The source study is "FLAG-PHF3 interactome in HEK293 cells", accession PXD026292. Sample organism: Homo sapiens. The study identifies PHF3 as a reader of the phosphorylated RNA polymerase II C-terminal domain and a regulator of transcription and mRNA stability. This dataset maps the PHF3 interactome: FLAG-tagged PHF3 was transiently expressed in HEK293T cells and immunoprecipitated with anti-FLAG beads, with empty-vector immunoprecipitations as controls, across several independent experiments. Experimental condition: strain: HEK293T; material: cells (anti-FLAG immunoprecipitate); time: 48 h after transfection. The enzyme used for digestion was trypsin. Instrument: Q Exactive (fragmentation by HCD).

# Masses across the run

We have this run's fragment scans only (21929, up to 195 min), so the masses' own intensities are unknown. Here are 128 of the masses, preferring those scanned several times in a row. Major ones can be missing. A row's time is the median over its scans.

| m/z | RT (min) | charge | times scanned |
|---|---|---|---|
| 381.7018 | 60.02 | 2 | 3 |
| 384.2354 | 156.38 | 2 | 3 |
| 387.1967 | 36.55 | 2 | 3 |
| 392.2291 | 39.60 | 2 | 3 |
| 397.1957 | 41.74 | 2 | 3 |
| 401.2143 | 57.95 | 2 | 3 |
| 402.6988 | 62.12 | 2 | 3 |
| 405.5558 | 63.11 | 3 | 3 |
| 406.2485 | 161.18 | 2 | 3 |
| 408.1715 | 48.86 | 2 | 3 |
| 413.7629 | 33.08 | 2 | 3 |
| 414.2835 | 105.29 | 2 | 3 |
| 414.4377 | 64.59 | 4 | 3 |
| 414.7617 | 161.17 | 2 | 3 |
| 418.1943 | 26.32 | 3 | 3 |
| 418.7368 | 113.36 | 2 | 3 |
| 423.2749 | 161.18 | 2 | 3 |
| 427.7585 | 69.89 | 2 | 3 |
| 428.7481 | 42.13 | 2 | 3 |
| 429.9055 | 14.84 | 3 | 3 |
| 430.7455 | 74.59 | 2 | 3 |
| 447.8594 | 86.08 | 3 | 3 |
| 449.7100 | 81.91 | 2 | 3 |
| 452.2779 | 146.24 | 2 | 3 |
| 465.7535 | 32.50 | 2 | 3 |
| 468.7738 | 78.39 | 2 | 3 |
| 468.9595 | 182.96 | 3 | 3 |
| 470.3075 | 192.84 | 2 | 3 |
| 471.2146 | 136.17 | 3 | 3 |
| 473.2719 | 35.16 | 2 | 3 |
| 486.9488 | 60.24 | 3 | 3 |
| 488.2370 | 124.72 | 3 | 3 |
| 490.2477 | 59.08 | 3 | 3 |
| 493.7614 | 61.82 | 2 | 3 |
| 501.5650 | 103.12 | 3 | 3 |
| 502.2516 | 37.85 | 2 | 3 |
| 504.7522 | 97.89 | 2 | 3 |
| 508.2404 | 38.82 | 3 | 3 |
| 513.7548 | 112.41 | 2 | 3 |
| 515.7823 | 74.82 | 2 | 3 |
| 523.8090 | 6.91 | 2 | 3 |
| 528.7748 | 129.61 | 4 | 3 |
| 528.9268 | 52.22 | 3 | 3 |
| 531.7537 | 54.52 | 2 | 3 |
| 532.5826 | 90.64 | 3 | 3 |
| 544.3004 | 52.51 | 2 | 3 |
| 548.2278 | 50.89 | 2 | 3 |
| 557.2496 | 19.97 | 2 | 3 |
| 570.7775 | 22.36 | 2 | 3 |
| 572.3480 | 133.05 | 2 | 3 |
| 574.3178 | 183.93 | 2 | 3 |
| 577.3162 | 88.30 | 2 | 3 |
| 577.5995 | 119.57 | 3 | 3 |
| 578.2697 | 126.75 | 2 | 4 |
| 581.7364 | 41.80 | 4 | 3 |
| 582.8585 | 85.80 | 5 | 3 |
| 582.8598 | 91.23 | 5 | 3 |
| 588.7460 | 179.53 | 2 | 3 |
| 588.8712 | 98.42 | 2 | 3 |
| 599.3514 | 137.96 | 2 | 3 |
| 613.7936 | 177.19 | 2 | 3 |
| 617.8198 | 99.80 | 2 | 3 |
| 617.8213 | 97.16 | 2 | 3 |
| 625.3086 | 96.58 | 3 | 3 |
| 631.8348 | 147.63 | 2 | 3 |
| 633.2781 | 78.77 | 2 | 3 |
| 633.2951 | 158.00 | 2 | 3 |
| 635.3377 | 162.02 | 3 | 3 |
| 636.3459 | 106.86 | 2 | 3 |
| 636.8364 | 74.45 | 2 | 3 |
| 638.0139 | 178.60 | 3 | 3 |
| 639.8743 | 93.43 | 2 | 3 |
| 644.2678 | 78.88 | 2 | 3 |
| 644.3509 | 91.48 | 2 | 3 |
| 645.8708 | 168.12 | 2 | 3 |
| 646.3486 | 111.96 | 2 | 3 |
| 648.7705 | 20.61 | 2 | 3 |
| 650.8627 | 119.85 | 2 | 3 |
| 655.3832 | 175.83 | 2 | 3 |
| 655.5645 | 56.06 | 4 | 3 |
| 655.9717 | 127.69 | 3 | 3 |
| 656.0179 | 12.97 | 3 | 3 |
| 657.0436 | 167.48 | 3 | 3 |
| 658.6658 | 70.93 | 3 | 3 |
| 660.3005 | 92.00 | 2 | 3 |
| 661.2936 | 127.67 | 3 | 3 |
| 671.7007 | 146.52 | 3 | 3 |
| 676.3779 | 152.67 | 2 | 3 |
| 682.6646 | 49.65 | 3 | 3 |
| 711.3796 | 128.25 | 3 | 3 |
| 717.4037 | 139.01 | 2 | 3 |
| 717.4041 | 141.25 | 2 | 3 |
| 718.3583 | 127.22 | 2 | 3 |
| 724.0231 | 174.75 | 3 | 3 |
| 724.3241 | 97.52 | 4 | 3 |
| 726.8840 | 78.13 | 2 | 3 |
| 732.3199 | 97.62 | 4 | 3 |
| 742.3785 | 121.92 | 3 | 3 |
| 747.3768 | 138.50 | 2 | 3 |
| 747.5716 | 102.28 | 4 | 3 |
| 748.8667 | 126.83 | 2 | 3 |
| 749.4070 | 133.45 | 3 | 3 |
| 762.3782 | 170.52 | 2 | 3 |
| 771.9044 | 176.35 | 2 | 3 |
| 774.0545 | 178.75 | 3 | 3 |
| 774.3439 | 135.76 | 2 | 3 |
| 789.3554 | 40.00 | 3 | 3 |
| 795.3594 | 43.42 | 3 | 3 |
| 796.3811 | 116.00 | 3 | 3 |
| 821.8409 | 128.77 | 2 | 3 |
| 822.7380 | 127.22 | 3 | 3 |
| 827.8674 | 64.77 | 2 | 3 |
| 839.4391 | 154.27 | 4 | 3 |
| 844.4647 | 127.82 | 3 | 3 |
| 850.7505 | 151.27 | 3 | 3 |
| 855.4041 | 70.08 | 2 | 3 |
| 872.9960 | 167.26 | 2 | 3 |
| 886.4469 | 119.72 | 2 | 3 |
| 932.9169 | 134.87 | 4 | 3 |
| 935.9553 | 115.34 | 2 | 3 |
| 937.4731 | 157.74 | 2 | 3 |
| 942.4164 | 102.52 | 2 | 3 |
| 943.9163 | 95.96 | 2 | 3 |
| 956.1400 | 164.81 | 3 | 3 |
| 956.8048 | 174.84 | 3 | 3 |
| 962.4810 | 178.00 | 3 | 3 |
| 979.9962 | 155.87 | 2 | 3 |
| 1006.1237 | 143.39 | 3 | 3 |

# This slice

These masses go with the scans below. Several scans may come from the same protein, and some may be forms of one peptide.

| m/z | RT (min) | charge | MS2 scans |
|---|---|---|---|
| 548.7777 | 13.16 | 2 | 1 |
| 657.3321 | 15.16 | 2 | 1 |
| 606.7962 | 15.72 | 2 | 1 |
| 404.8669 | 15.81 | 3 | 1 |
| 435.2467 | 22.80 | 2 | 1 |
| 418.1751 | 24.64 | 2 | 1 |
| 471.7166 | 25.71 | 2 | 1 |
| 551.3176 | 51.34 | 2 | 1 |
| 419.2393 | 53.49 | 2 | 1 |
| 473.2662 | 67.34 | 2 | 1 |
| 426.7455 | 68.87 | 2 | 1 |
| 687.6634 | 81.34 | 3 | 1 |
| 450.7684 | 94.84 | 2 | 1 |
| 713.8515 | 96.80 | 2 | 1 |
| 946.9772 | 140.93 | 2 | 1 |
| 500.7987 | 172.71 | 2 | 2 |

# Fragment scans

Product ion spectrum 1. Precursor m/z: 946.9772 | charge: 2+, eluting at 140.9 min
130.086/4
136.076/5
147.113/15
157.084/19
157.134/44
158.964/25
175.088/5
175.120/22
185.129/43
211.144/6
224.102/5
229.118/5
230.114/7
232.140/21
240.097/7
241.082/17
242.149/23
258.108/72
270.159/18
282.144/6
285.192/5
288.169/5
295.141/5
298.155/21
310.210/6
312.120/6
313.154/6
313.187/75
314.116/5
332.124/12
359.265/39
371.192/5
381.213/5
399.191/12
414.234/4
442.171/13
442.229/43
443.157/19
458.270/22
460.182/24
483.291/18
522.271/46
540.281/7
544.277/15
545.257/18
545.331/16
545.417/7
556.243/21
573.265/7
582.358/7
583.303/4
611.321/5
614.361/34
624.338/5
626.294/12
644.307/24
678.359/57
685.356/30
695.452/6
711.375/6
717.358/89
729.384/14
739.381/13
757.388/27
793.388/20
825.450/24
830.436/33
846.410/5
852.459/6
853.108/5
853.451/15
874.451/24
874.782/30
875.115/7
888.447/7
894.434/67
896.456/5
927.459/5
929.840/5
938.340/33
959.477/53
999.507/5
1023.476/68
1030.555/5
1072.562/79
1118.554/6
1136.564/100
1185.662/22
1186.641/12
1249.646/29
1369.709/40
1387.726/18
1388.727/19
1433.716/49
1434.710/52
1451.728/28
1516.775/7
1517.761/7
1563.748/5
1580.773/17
Candidates:
1. ALQEW(+15.99)ILETDGVSLM(+15.99)R (0.90)
What each peak is: 157.134 a2 | 175.120 y1 | 185.129 b2 | 230.114 internal QE-CO | 240.097 internal QE-H2O | 242.149 internal LQ | 258.108 internal QE | 285.192 a3 | 313.187 b3 | 314.116 internal EW(+15.99)-H2O | 332.124 internal EW(+15.99) | 371.192 internal LQE | 414.234 a4 | 442.171 internal QEW(+15.99)-H2O | 442.229 b4 | 458.270 y4-CH4SO | 460.182 internal QEW(+15.99) | 522.271 y4 | 573.265 internal LQEW(+15.99) | 614.361 y6-CH4SO | 626.294 b5-H2O | 644.307 b5 | 678.359 y6 | 717.358 y12-H2O 2+ | 739.381 b6-H2O | 757.388 b6 | 793.388 y7 | 830.436 y8-CH4SO | 852.459 b7-H2O | 853.451 b7-NH3 | 894.434 y8 | 959.477 y9-CH4SO | 999.507 b8 | 1023.476 y9 | 1072.562 y10-CH4SO | 1118.554 y10-H2O | 1136.564 y10 | 1249.646 y11 | 1387.726 y12-CH4SO | 1388.727 y12-CH4SO 13C | 1433.716 y12-H2O | 1434.710 y12-H2O 13C | 1451.728 y12 | 1516.775 y13-CH4SO | 1563.748 y13-NH3 | 1580.773 y13

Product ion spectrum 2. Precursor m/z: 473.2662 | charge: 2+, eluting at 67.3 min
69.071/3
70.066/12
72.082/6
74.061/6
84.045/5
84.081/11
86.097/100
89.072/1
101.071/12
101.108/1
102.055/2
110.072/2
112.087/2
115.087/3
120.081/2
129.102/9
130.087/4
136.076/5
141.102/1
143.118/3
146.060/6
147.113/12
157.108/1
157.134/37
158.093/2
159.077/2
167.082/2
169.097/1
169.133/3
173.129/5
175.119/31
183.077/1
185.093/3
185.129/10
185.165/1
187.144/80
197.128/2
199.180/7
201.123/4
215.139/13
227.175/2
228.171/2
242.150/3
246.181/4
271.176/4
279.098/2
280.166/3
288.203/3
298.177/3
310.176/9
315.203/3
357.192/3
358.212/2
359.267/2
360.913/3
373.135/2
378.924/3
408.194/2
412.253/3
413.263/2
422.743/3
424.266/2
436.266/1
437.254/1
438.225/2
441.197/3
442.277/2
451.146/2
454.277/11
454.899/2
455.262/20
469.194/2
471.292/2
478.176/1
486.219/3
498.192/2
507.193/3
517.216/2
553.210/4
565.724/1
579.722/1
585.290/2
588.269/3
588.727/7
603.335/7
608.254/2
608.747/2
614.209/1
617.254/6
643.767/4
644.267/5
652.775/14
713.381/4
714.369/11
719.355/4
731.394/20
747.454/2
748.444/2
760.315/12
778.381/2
Candidates:
1. TLQEDLVK (0.99)
What each peak is: 72.082 imm. V | 74.061 a1 | 84.045 imm. E-H2O | 84.081 imm. K-NH3 | 86.097 imm. L/I | 101.071 imm. Q | 101.108 imm. K | 102.055 imm. E | 129.102 y1-H2O | 130.087 y1-NH3 | 147.113 y1 | 187.144 a2 | 197.128 b2-H2O | 215.139 b2 | 228.171 y2-H2O | 242.150 internal LQ | 246.181 y2 | 315.203 a3 | 357.192 y6-H2O 2+ | 359.267 y3 | 373.135 internal QED | 422.743 y7 2+ | 486.219 internal LQED | 603.335 y5 | 713.381 y6-H2O | 714.369 y6-NH3 | 731.394 y6

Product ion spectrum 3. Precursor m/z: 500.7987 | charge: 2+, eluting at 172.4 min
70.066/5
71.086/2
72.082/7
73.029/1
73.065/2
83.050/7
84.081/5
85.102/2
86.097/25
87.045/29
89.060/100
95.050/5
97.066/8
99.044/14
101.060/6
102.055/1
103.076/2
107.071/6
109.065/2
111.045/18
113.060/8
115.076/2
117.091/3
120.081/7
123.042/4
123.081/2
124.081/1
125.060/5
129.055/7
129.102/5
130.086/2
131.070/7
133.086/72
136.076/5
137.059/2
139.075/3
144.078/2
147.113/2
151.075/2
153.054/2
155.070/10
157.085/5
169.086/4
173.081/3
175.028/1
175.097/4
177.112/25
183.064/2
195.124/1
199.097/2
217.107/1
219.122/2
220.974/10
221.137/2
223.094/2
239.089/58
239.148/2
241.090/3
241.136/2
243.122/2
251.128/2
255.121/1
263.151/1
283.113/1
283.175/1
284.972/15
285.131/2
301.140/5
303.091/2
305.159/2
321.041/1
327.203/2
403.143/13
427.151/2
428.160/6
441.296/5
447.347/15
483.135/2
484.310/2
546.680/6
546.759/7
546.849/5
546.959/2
Candidates: unidentified

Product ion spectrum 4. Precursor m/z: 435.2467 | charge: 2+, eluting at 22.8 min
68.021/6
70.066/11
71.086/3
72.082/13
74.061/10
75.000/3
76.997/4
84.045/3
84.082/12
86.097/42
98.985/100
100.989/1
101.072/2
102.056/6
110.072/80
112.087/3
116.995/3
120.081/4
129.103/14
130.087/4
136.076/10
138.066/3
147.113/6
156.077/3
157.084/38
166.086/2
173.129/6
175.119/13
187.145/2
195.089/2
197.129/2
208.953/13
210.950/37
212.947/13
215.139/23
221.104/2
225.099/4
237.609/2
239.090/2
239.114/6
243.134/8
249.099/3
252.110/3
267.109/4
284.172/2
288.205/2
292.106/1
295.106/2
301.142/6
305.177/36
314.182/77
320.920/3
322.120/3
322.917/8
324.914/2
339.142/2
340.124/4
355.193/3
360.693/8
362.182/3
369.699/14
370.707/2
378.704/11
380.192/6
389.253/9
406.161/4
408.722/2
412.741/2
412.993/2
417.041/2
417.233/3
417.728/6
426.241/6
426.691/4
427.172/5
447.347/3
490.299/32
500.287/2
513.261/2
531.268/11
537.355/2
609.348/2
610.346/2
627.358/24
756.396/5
Candidates:
1. LEHTTLR (0.99)
What each peak is: 74.061 imm. T | 84.045 imm. E-H2O | 86.097 imm. L/I | 102.056 imm. E | 110.072 imm. H | 112.087 imm. R-NH3 | 175.119 y1 | 215.139 a2 | 221.104 internal HT-H2O | 239.114 internal HT | 243.134 b2 | 249.099 internal EH-H2O | 267.109 internal EH | 288.205 y2 | 305.177 y5-H2O 2+ | 314.182 y5 2+ | 362.182 b3-H2O | 369.699 y6-H2O 2+ | 378.704 y6 2+ | 380.192 b3 | 389.253 y3 | 426.241 precursor-H2O 2+ | 490.299 y4 | 609.348 y5-H2O | 627.358 y5 | 756.396 y6

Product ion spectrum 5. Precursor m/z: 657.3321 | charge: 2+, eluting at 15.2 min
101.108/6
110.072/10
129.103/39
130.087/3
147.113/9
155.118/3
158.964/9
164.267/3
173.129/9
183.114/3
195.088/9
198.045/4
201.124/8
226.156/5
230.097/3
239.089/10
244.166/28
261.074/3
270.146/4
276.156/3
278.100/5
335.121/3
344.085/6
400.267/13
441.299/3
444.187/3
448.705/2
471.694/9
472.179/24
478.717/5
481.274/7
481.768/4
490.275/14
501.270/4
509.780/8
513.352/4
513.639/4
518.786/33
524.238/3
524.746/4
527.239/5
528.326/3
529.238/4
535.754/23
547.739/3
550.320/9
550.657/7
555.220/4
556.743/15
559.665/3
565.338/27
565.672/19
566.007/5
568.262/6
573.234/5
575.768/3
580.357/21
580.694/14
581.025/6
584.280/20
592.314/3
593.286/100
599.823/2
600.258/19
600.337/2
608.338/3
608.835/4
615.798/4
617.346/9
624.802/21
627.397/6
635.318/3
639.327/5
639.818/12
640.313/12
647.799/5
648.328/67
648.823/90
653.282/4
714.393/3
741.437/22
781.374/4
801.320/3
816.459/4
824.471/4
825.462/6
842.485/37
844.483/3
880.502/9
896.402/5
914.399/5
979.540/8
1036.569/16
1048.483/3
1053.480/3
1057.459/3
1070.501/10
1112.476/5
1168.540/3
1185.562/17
Candidates:
1. KC(+45.99)GHTNNLRPK (0.99)
What each peak is: 101.108 a1 | 110.072 imm. H | 129.103 y1-H2O | 130.087 y1-NH3 | 147.113 y1 | 195.088 internal GH | 226.156 y2-H2O | 244.166 y2 | 261.074 b2-NH3 | 278.100 b2 | 335.121 b3 | 344.085 internal C(+45.99)GH | 400.267 y3 | 444.187 a4 | 472.179 b4 | 481.274 y8-H2O 2+ | 481.768 y8-NH3 2+ | 490.275 y8 2+ | 509.780 y9-H2O 2+ | 513.352 y4 | 518.786 y9 2+ | 527.239 b9-NH3 2+ | 535.754 b9 2+ | 555.220 b5-H2O | 575.768 b10-NH3 2+ | 584.280 b10 2+ | 593.286 y10 2+ | 627.397 y5 | 648.328 precursor-H2O 2+ | 648.823 precursor-NH3 2+ | 741.437 y6 | 801.320 b7 | 824.471 y7-H2O | 825.462 y7-NH3 | 842.485 y7 | 914.399 b8 | 979.540 y8 | 1036.569 y9 | 1053.480 b9-NH3 | 1070.501 b9 | 1168.540 y10-NH3 | 1185.562 y10
Likely co-fragmented peptide: LSSEDKETM(+15.99)EK/2 at m/z 656.80, with 201.124 b2 | 276.156 y2 | 524.238 y4 | 653.282 y5 | 781.374 y6 | 896.402 y7 | 1112.476 y9

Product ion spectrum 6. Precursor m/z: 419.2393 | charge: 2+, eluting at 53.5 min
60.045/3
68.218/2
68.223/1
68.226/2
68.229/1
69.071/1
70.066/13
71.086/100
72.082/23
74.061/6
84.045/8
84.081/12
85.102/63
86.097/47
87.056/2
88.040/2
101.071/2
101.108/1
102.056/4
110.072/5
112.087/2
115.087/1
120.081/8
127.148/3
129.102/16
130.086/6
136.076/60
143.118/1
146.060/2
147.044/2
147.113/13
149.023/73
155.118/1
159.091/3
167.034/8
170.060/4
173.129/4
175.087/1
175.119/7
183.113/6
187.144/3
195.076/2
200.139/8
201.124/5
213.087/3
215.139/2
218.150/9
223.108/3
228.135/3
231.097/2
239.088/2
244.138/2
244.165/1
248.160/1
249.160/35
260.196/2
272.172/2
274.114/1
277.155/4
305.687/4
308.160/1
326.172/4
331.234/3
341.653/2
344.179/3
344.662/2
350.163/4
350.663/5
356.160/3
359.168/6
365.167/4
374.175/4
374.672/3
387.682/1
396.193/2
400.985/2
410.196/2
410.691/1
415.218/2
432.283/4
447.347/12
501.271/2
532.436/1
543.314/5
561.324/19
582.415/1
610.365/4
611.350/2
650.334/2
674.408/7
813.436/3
Candidates:
1. YIETLAK (0.99)
What each peak is: 74.061 imm. T | 84.045 imm. E-H2O | 84.081 imm. K-NH3 | 86.097 imm. L/I | 101.108 imm. K | 102.056 imm. E | 129.102 y1-H2O | 130.086 y1-NH3 | 136.076 imm. Y | 147.113 y1 | 200.139 y2-H2O | 201.124 y2-NH3 | 218.150 y2 | 249.160 a2 | 277.155 b2 | 326.172 internal IET-H2O | 331.234 y3 | 344.179 internal IET | 415.218 internal ETLA | 432.283 y4 | 543.314 y5-H2O | 561.324 y5 | 674.408 y6

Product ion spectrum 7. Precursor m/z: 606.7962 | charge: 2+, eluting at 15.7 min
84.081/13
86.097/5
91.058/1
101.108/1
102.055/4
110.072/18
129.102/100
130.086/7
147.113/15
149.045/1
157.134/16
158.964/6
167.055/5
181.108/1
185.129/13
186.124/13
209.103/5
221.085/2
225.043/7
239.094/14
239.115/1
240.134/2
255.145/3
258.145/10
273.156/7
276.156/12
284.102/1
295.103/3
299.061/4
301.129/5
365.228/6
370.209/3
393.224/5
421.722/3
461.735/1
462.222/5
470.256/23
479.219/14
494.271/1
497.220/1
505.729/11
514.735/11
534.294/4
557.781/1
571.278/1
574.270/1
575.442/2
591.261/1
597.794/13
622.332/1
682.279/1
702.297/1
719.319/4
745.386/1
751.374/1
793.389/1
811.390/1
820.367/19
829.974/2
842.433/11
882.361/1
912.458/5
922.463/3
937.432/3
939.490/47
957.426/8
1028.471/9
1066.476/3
Candidates:
1. ALAHTQEGEEK (0.99)
What each peak is: 84.081 imm. K-NH3 | 86.097 imm. L/I | 101.108 imm. K | 102.055 imm. E | 110.072 imm. H | 129.102 y1-H2O | 130.086 y1-NH3 | 147.113 y1 | 157.134 a2 | 185.129 b2 | 258.145 y2-H2O | 276.156 y2 | 365.228 a4 | 393.224 b4 | 462.222 y4 | 479.219 y8 2+ | 494.271 b5 | 505.729 y9-H2O 2+ | 514.735 y9 2+ | 571.278 y10 2+ | 591.261 y5 | 597.794 precursor-H2O 2+ | 622.332 b6 | 702.297 y6-NH3 | 719.319 y6 | 751.374 b7 | 820.367 y7 | 937.432 b9 | 957.426 y8 | 1028.471 y9 | 1066.476 b10

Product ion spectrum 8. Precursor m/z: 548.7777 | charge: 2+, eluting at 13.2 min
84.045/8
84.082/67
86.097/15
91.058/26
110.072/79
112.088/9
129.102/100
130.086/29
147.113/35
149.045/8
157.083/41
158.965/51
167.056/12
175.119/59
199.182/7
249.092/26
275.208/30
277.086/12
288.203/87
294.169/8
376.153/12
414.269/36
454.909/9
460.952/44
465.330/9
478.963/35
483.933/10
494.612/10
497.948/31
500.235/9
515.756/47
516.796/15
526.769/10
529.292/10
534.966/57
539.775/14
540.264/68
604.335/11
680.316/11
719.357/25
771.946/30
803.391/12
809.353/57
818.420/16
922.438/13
Candidates:
1. HREQEELR (0.90)
What each peak is: 84.045 imm. E-H2O | 86.097 imm. L/I | 110.072 imm. H | 112.088 imm. R-NH3 | 175.119 y1 | 288.203 y2 | 294.169 b2 | 500.235 internal QEEL | 539.775 precursor-H2O 2+ | 540.264 precursor-NH3 2+ | 680.316 b5 | 803.391 y6 | 809.353 b6 | 922.438 b7

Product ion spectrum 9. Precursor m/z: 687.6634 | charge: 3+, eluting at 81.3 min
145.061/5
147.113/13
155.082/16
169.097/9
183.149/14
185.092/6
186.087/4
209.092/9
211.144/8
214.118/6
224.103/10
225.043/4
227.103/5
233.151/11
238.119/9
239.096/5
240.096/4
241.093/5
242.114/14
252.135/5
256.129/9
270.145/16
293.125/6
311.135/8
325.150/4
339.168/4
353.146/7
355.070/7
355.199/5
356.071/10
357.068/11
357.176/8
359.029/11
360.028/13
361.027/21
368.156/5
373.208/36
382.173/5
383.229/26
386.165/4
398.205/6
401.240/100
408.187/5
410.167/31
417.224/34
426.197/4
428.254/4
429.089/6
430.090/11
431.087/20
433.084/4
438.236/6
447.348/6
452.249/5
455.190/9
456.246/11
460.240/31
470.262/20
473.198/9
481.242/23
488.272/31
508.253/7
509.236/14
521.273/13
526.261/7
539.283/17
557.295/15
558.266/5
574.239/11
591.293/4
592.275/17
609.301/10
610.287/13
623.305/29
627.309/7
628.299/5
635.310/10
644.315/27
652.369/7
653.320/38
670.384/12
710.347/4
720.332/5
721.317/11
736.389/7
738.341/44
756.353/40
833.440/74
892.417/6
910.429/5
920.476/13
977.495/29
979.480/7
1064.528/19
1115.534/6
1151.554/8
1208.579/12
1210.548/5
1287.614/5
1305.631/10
Candidates: no reliable match

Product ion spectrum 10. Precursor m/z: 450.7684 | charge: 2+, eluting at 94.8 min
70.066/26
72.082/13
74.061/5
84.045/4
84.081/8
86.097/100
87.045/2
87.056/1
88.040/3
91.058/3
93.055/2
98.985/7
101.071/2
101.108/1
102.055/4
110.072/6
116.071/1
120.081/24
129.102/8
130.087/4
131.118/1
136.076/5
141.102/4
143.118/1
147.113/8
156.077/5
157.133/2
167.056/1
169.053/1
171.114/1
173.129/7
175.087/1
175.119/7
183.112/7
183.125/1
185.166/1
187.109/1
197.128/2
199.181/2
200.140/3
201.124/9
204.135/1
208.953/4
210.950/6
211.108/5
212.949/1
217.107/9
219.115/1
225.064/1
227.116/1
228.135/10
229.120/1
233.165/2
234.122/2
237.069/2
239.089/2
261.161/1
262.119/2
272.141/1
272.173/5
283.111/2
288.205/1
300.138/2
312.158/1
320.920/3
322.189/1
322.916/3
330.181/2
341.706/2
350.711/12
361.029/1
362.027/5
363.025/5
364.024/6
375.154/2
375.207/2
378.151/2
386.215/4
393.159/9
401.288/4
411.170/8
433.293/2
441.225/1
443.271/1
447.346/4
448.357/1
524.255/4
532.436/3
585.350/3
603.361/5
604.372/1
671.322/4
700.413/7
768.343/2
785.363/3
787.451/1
Candidates:
1. ISPW(+15.99)LLR (0.75)
What each peak is: 70.066 imm. P | 86.097 imm. L/I | 173.129 a2 | 175.119 y1 | 183.112 b2-H2O | 201.124 b2 | 288.205 y2 | 350.711 y5 2+ | 401.288 y3 | 585.350 y4-H2O | 603.361 y4 | 700.413 y5 | 787.451 y6

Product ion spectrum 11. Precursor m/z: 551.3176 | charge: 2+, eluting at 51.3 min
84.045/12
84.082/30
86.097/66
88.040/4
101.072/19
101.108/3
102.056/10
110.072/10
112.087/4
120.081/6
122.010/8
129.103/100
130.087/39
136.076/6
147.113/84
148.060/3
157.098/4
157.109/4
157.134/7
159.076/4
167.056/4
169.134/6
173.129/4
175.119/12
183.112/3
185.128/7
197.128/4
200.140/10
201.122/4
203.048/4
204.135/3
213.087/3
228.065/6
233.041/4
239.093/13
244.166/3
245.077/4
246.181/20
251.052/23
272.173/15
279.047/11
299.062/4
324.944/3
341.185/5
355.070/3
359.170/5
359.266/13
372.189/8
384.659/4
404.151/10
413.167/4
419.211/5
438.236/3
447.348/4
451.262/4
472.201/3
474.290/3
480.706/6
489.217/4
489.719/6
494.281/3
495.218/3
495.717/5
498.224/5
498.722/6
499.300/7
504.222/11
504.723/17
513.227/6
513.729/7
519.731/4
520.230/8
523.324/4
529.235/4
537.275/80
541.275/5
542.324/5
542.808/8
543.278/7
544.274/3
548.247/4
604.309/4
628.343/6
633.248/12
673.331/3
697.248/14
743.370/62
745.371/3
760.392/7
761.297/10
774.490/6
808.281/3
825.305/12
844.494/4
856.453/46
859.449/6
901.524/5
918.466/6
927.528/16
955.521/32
Against scan 2, this peptide measures about 156.10 Da heavier. The peaks in common include that scan's y1, y2 and y3.
Candidates:
1. RTLQEDLVK (0.99)
What each peak is: 84.045 imm. E-H2O | 84.082 imm. K-NH3 | 86.097 imm. L/I | 88.040 imm. D | 101.072 imm. Q | 101.108 imm. K | 102.056 imm. E | 112.087 imm. R-NH3 | 129.103 y1-H2O | 130.087 y1-NH3 | 147.113 y1 | 246.181 y2 | 359.266 y3 | 372.189 b6 2+ | 474.290 y4 | 499.300 b4 | 542.808 precursor-NH3 2+ | 628.343 b5 | 743.370 b6 | 856.453 b7 | 927.528 a8 | 955.521 b8
Likely co-fragmented peptide: C(+45.99)EQC(+45.99)EM(+15.99)PR/2 at m/z 552.18, with 175.119 y1 | 272.173 y2 | 279.047 b2 | 419.211 y3 | 548.247 y4 | 697.248 y5 | 825.305 y6

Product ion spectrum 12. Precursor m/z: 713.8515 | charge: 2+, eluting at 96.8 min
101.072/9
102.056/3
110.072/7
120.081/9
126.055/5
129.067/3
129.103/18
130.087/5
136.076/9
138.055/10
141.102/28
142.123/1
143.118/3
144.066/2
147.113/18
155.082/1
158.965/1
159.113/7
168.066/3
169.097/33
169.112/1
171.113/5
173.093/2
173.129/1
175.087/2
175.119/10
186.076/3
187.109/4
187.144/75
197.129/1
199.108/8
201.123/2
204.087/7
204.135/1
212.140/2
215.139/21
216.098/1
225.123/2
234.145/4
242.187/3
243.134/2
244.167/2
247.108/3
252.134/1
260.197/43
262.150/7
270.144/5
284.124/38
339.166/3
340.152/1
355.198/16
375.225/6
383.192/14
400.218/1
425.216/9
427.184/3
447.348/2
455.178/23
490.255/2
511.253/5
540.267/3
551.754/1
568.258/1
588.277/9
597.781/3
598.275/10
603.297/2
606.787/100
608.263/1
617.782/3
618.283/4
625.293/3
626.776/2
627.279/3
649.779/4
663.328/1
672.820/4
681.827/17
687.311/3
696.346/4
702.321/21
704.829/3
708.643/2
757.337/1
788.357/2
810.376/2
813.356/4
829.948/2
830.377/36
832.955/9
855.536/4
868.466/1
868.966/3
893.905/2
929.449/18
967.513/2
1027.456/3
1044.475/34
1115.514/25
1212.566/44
Candidates:
1. TLPADVQNYYSR (0.99)
What each peak is: 101.072 imm. Q | 136.076 imm. Y | 141.102 internal PA-CO | 169.097 internal PA | 175.119 y1 | 187.144 a2 | 197.129 b2-H2O | 215.139 b2 | 262.150 y2 | 284.124 internal PAD | 383.192 internal PADV | 425.216 y3 | 511.253 internal PADVQ | 588.277 y4 | 597.781 y10-H2O 2+ | 598.275 y10-NH3 2+ | 606.787 y10 2+ | 625.293 internal PADVQN | 663.328 y11 2+ | 702.321 y5 | 813.356 y6-NH3 | 830.377 y6 | 929.449 y7 | 1027.456 y8-NH3 | 1044.475 y8 | 1115.514 y9 | 1212.566 y10

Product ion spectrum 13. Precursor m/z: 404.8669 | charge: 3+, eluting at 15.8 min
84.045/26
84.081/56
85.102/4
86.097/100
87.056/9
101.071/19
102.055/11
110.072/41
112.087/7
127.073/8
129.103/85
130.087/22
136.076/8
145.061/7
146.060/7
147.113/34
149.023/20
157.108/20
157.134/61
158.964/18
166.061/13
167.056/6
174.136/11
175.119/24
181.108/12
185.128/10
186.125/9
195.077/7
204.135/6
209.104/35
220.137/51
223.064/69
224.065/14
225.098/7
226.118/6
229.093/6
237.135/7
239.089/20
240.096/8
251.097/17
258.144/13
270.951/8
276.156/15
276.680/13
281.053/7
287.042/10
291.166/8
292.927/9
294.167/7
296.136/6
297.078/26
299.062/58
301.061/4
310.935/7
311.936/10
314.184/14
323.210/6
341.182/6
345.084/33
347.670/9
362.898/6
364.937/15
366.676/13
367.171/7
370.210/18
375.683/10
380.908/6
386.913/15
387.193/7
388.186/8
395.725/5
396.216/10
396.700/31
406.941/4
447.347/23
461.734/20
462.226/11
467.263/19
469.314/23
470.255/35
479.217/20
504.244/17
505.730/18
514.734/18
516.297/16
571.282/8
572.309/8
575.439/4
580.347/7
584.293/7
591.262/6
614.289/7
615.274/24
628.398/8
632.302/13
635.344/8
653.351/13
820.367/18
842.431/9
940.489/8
Same neutral mass as scan 7, at another charge and at about the same time. The peaks in common include scan 7's y1, y2, y4, y5, y7, y8 2+, y9 2+ and y10 2+.
Candidates:
1. ALAHTQEGEEK (0.99)
What each peak is: 84.045 imm. E-H2O | 84.081 imm. K-NH3 | 86.097 imm. L/I | 101.071 imm. Q | 102.055 imm. E | 110.072 imm. H | 129.103 y1-H2O | 130.087 y1-NH3 | 147.113 y1 | 157.134 a2 | 185.128 b2 | 258.144 y2-H2O | 276.156 y2 | 296.136 y5 2+ | 367.171 internal HTQ | 387.193 y3-H2O | 462.226 y4 | 479.217 y8 2+ | 505.730 y9-H2O 2+ | 514.734 y9 2+ | 571.282 y10 2+ | 591.262 y5 | 820.367 y7

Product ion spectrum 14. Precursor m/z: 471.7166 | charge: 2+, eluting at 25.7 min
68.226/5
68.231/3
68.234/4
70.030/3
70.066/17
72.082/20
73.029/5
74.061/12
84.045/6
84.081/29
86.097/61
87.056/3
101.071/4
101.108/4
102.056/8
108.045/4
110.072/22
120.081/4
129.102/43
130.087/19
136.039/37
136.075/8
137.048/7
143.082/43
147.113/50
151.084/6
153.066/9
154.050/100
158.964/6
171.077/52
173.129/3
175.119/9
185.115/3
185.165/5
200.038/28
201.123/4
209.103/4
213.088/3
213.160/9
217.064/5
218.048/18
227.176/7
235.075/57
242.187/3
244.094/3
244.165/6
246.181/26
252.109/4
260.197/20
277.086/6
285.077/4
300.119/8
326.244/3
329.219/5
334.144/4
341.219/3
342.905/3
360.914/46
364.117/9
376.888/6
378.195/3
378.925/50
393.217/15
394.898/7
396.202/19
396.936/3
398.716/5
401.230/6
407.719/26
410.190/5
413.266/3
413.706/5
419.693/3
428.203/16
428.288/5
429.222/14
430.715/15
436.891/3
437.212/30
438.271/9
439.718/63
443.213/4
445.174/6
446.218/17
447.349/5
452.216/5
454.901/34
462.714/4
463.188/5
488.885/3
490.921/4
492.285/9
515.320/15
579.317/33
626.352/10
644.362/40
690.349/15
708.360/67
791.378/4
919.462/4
Candidates:
1. SM(+15.99)ESVM(+15.99)VK (0.99)
What each peak is: 72.082 imm. V | 84.045 imm. E-H2O | 84.081 imm. K-NH3 | 101.108 imm. K | 102.056 imm. E | 129.102 y1-H2O | 130.087 y1-NH3 | 147.113 y1 | 171.077 b2-CH4SO | 217.064 b2-H2O | 235.075 b2 | 246.181 y2 | 300.119 b3-CH4SO | 329.219 y3-CH4SO | 334.144 internal SVM(+15.99) | 364.117 b3 | 393.217 y3 | 396.202 y7-CH4SO 2+ | 419.693 y7-NH3 2+ | 428.203 y7 2+ | 428.288 y4-CH4SO | 439.718 precursor-CH4SO 2+ | 462.714 precursor-H2O 2+ | 463.188 internal M(+15.99)ESV | 492.285 y4 | 515.320 y5-CH4SO | 579.317 y5 | 644.362 y6-CH4SO | 690.349 y6-H2O | 708.360 y6

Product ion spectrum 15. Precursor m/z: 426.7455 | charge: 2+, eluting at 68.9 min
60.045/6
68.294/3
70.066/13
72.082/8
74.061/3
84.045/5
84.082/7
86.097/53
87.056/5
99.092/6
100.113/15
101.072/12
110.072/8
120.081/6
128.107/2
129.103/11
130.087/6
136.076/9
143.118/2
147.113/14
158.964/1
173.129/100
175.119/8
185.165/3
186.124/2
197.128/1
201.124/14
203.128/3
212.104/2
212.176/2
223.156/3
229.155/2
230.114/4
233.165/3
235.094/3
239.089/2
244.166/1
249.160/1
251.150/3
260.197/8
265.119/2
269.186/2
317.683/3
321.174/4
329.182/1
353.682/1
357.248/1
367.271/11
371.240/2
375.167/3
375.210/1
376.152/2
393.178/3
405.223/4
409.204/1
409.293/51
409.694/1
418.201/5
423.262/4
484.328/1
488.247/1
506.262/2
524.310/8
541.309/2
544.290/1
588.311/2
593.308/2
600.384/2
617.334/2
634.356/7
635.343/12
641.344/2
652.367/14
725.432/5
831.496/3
Candidates:
1. SLQTYLK (0.99)
What each peak is: 60.045 a1 | 74.061 imm. T | 84.045 imm. Q-NH3 | 84.082 imm. K-NH3 | 86.097 imm. L/I | 101.072 imm. Q | 129.103 y1-H2O | 130.087 y1-NH3 | 136.076 imm. Y | 147.113 y1 | 173.129 a2 | 201.124 b2 | 212.104 internal QT-H2O | 230.114 internal QT | 260.197 y2 | 265.119 internal TY | 317.683 y5-H2O 2+ | 329.182 b3 | 375.167 internal QTY-H2O | 393.178 internal QTY | 423.262 y3 | 506.262 internal LQTY | 524.310 y4 | 634.356 y5-H2O | 635.343 y5-NH3 | 652.367 y5

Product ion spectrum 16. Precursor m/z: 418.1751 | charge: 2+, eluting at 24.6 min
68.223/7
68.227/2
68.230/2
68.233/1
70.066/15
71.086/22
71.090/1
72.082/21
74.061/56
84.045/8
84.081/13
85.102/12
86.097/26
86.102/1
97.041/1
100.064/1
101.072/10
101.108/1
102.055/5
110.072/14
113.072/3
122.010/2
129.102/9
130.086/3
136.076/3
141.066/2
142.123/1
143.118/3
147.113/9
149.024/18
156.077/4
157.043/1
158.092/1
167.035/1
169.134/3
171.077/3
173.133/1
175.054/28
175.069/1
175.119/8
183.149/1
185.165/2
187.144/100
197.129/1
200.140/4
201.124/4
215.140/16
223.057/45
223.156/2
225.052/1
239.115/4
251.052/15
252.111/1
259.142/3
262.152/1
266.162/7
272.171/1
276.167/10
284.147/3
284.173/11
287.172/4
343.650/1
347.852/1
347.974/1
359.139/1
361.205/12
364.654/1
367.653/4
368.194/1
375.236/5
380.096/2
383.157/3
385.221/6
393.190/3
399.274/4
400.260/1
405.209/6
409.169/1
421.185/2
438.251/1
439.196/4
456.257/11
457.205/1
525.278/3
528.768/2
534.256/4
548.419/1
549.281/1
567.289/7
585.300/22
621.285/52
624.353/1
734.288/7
Candidates:
1. TC(+45.99)EATHK (0.99)
What each peak is: 74.061 a1 | 84.045 imm. E-H2O | 84.081 imm. K-NH3 | 101.108 imm. K | 102.055 imm. E | 110.072 imm. H | 129.102 y1-H2O | 130.086 y1-NH3 | 147.113 y1 | 223.057 a2 | 251.052 b2 | 266.162 y2-H2O | 284.147 y5-H2O 2+ | 284.173 y2 | 359.139 y6-NH3 2+ | 367.653 y6 2+ | 368.194 y3-NH3 | 380.096 b3 | 385.221 y3 | 409.169 precursor-H2O 2+ | 438.251 y4-H2O | 439.196 internal EATH | 456.257 y4 | 567.289 y5-H2O | 585.300 y5

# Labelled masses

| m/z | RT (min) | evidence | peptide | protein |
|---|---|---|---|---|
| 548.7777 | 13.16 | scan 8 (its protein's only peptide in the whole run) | HREQEELR | PSPC1 (rests on one peptide) |
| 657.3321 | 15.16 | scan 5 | KC(+45.99)GHTNNLRPK | UBA52 |
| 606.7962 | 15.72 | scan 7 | ALAHTQEGEEK | SCAF11 |
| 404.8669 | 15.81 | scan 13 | ALAHTQEGEEK | SCAF11 |
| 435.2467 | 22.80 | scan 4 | LEHTTLR | POLR2A |
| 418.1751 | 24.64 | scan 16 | TC(+45.99)EATHK | - |
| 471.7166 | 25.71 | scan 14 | SM(+15.99)ESVM(+15.99)VK | POLR2A |
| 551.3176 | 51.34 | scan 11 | RTLQEDLVK | POLR2A |
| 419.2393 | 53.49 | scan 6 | YIETLAK | CLASP2 |
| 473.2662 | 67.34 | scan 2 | TLQEDLVK | POLR2A |
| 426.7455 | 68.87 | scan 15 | SLQTYLK | CLASP2 |
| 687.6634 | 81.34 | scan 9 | no label | - |
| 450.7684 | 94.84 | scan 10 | ISPW(+15.99)LLR (uncertain) | POLR2A, if the peptide is right |
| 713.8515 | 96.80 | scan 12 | TLPADVQNYYSR | SCAF11 |
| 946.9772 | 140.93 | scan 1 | ALQEW(+15.99)ILETDGVSLM(+15.99)R | POLR2A |
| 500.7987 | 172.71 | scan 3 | no label | - |

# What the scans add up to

- Scans 1, 2, 4, 11 and 14: 5 peptides of DNA-directed RNA polymerase II subunit RPB1 (POLR2A, P24928). These scans cover residues 867-874, 932-940, 1161-1167 and 1330-1345 of its 1970 residues. Scan 10 may belong here too.
- Scans 6 and 15: 2 peptides of CLIP-associating protein 2 (CLASP2, O75122). These scans cover residues 303-309 and 799-805 of its 1294 residues.
- Scans 7, 12 and 13: 2 peptides of Protein SCAF11 (SCAF11, Q99590). These scans cover residues 288-298 and 1153-1164 of its 1463 residues.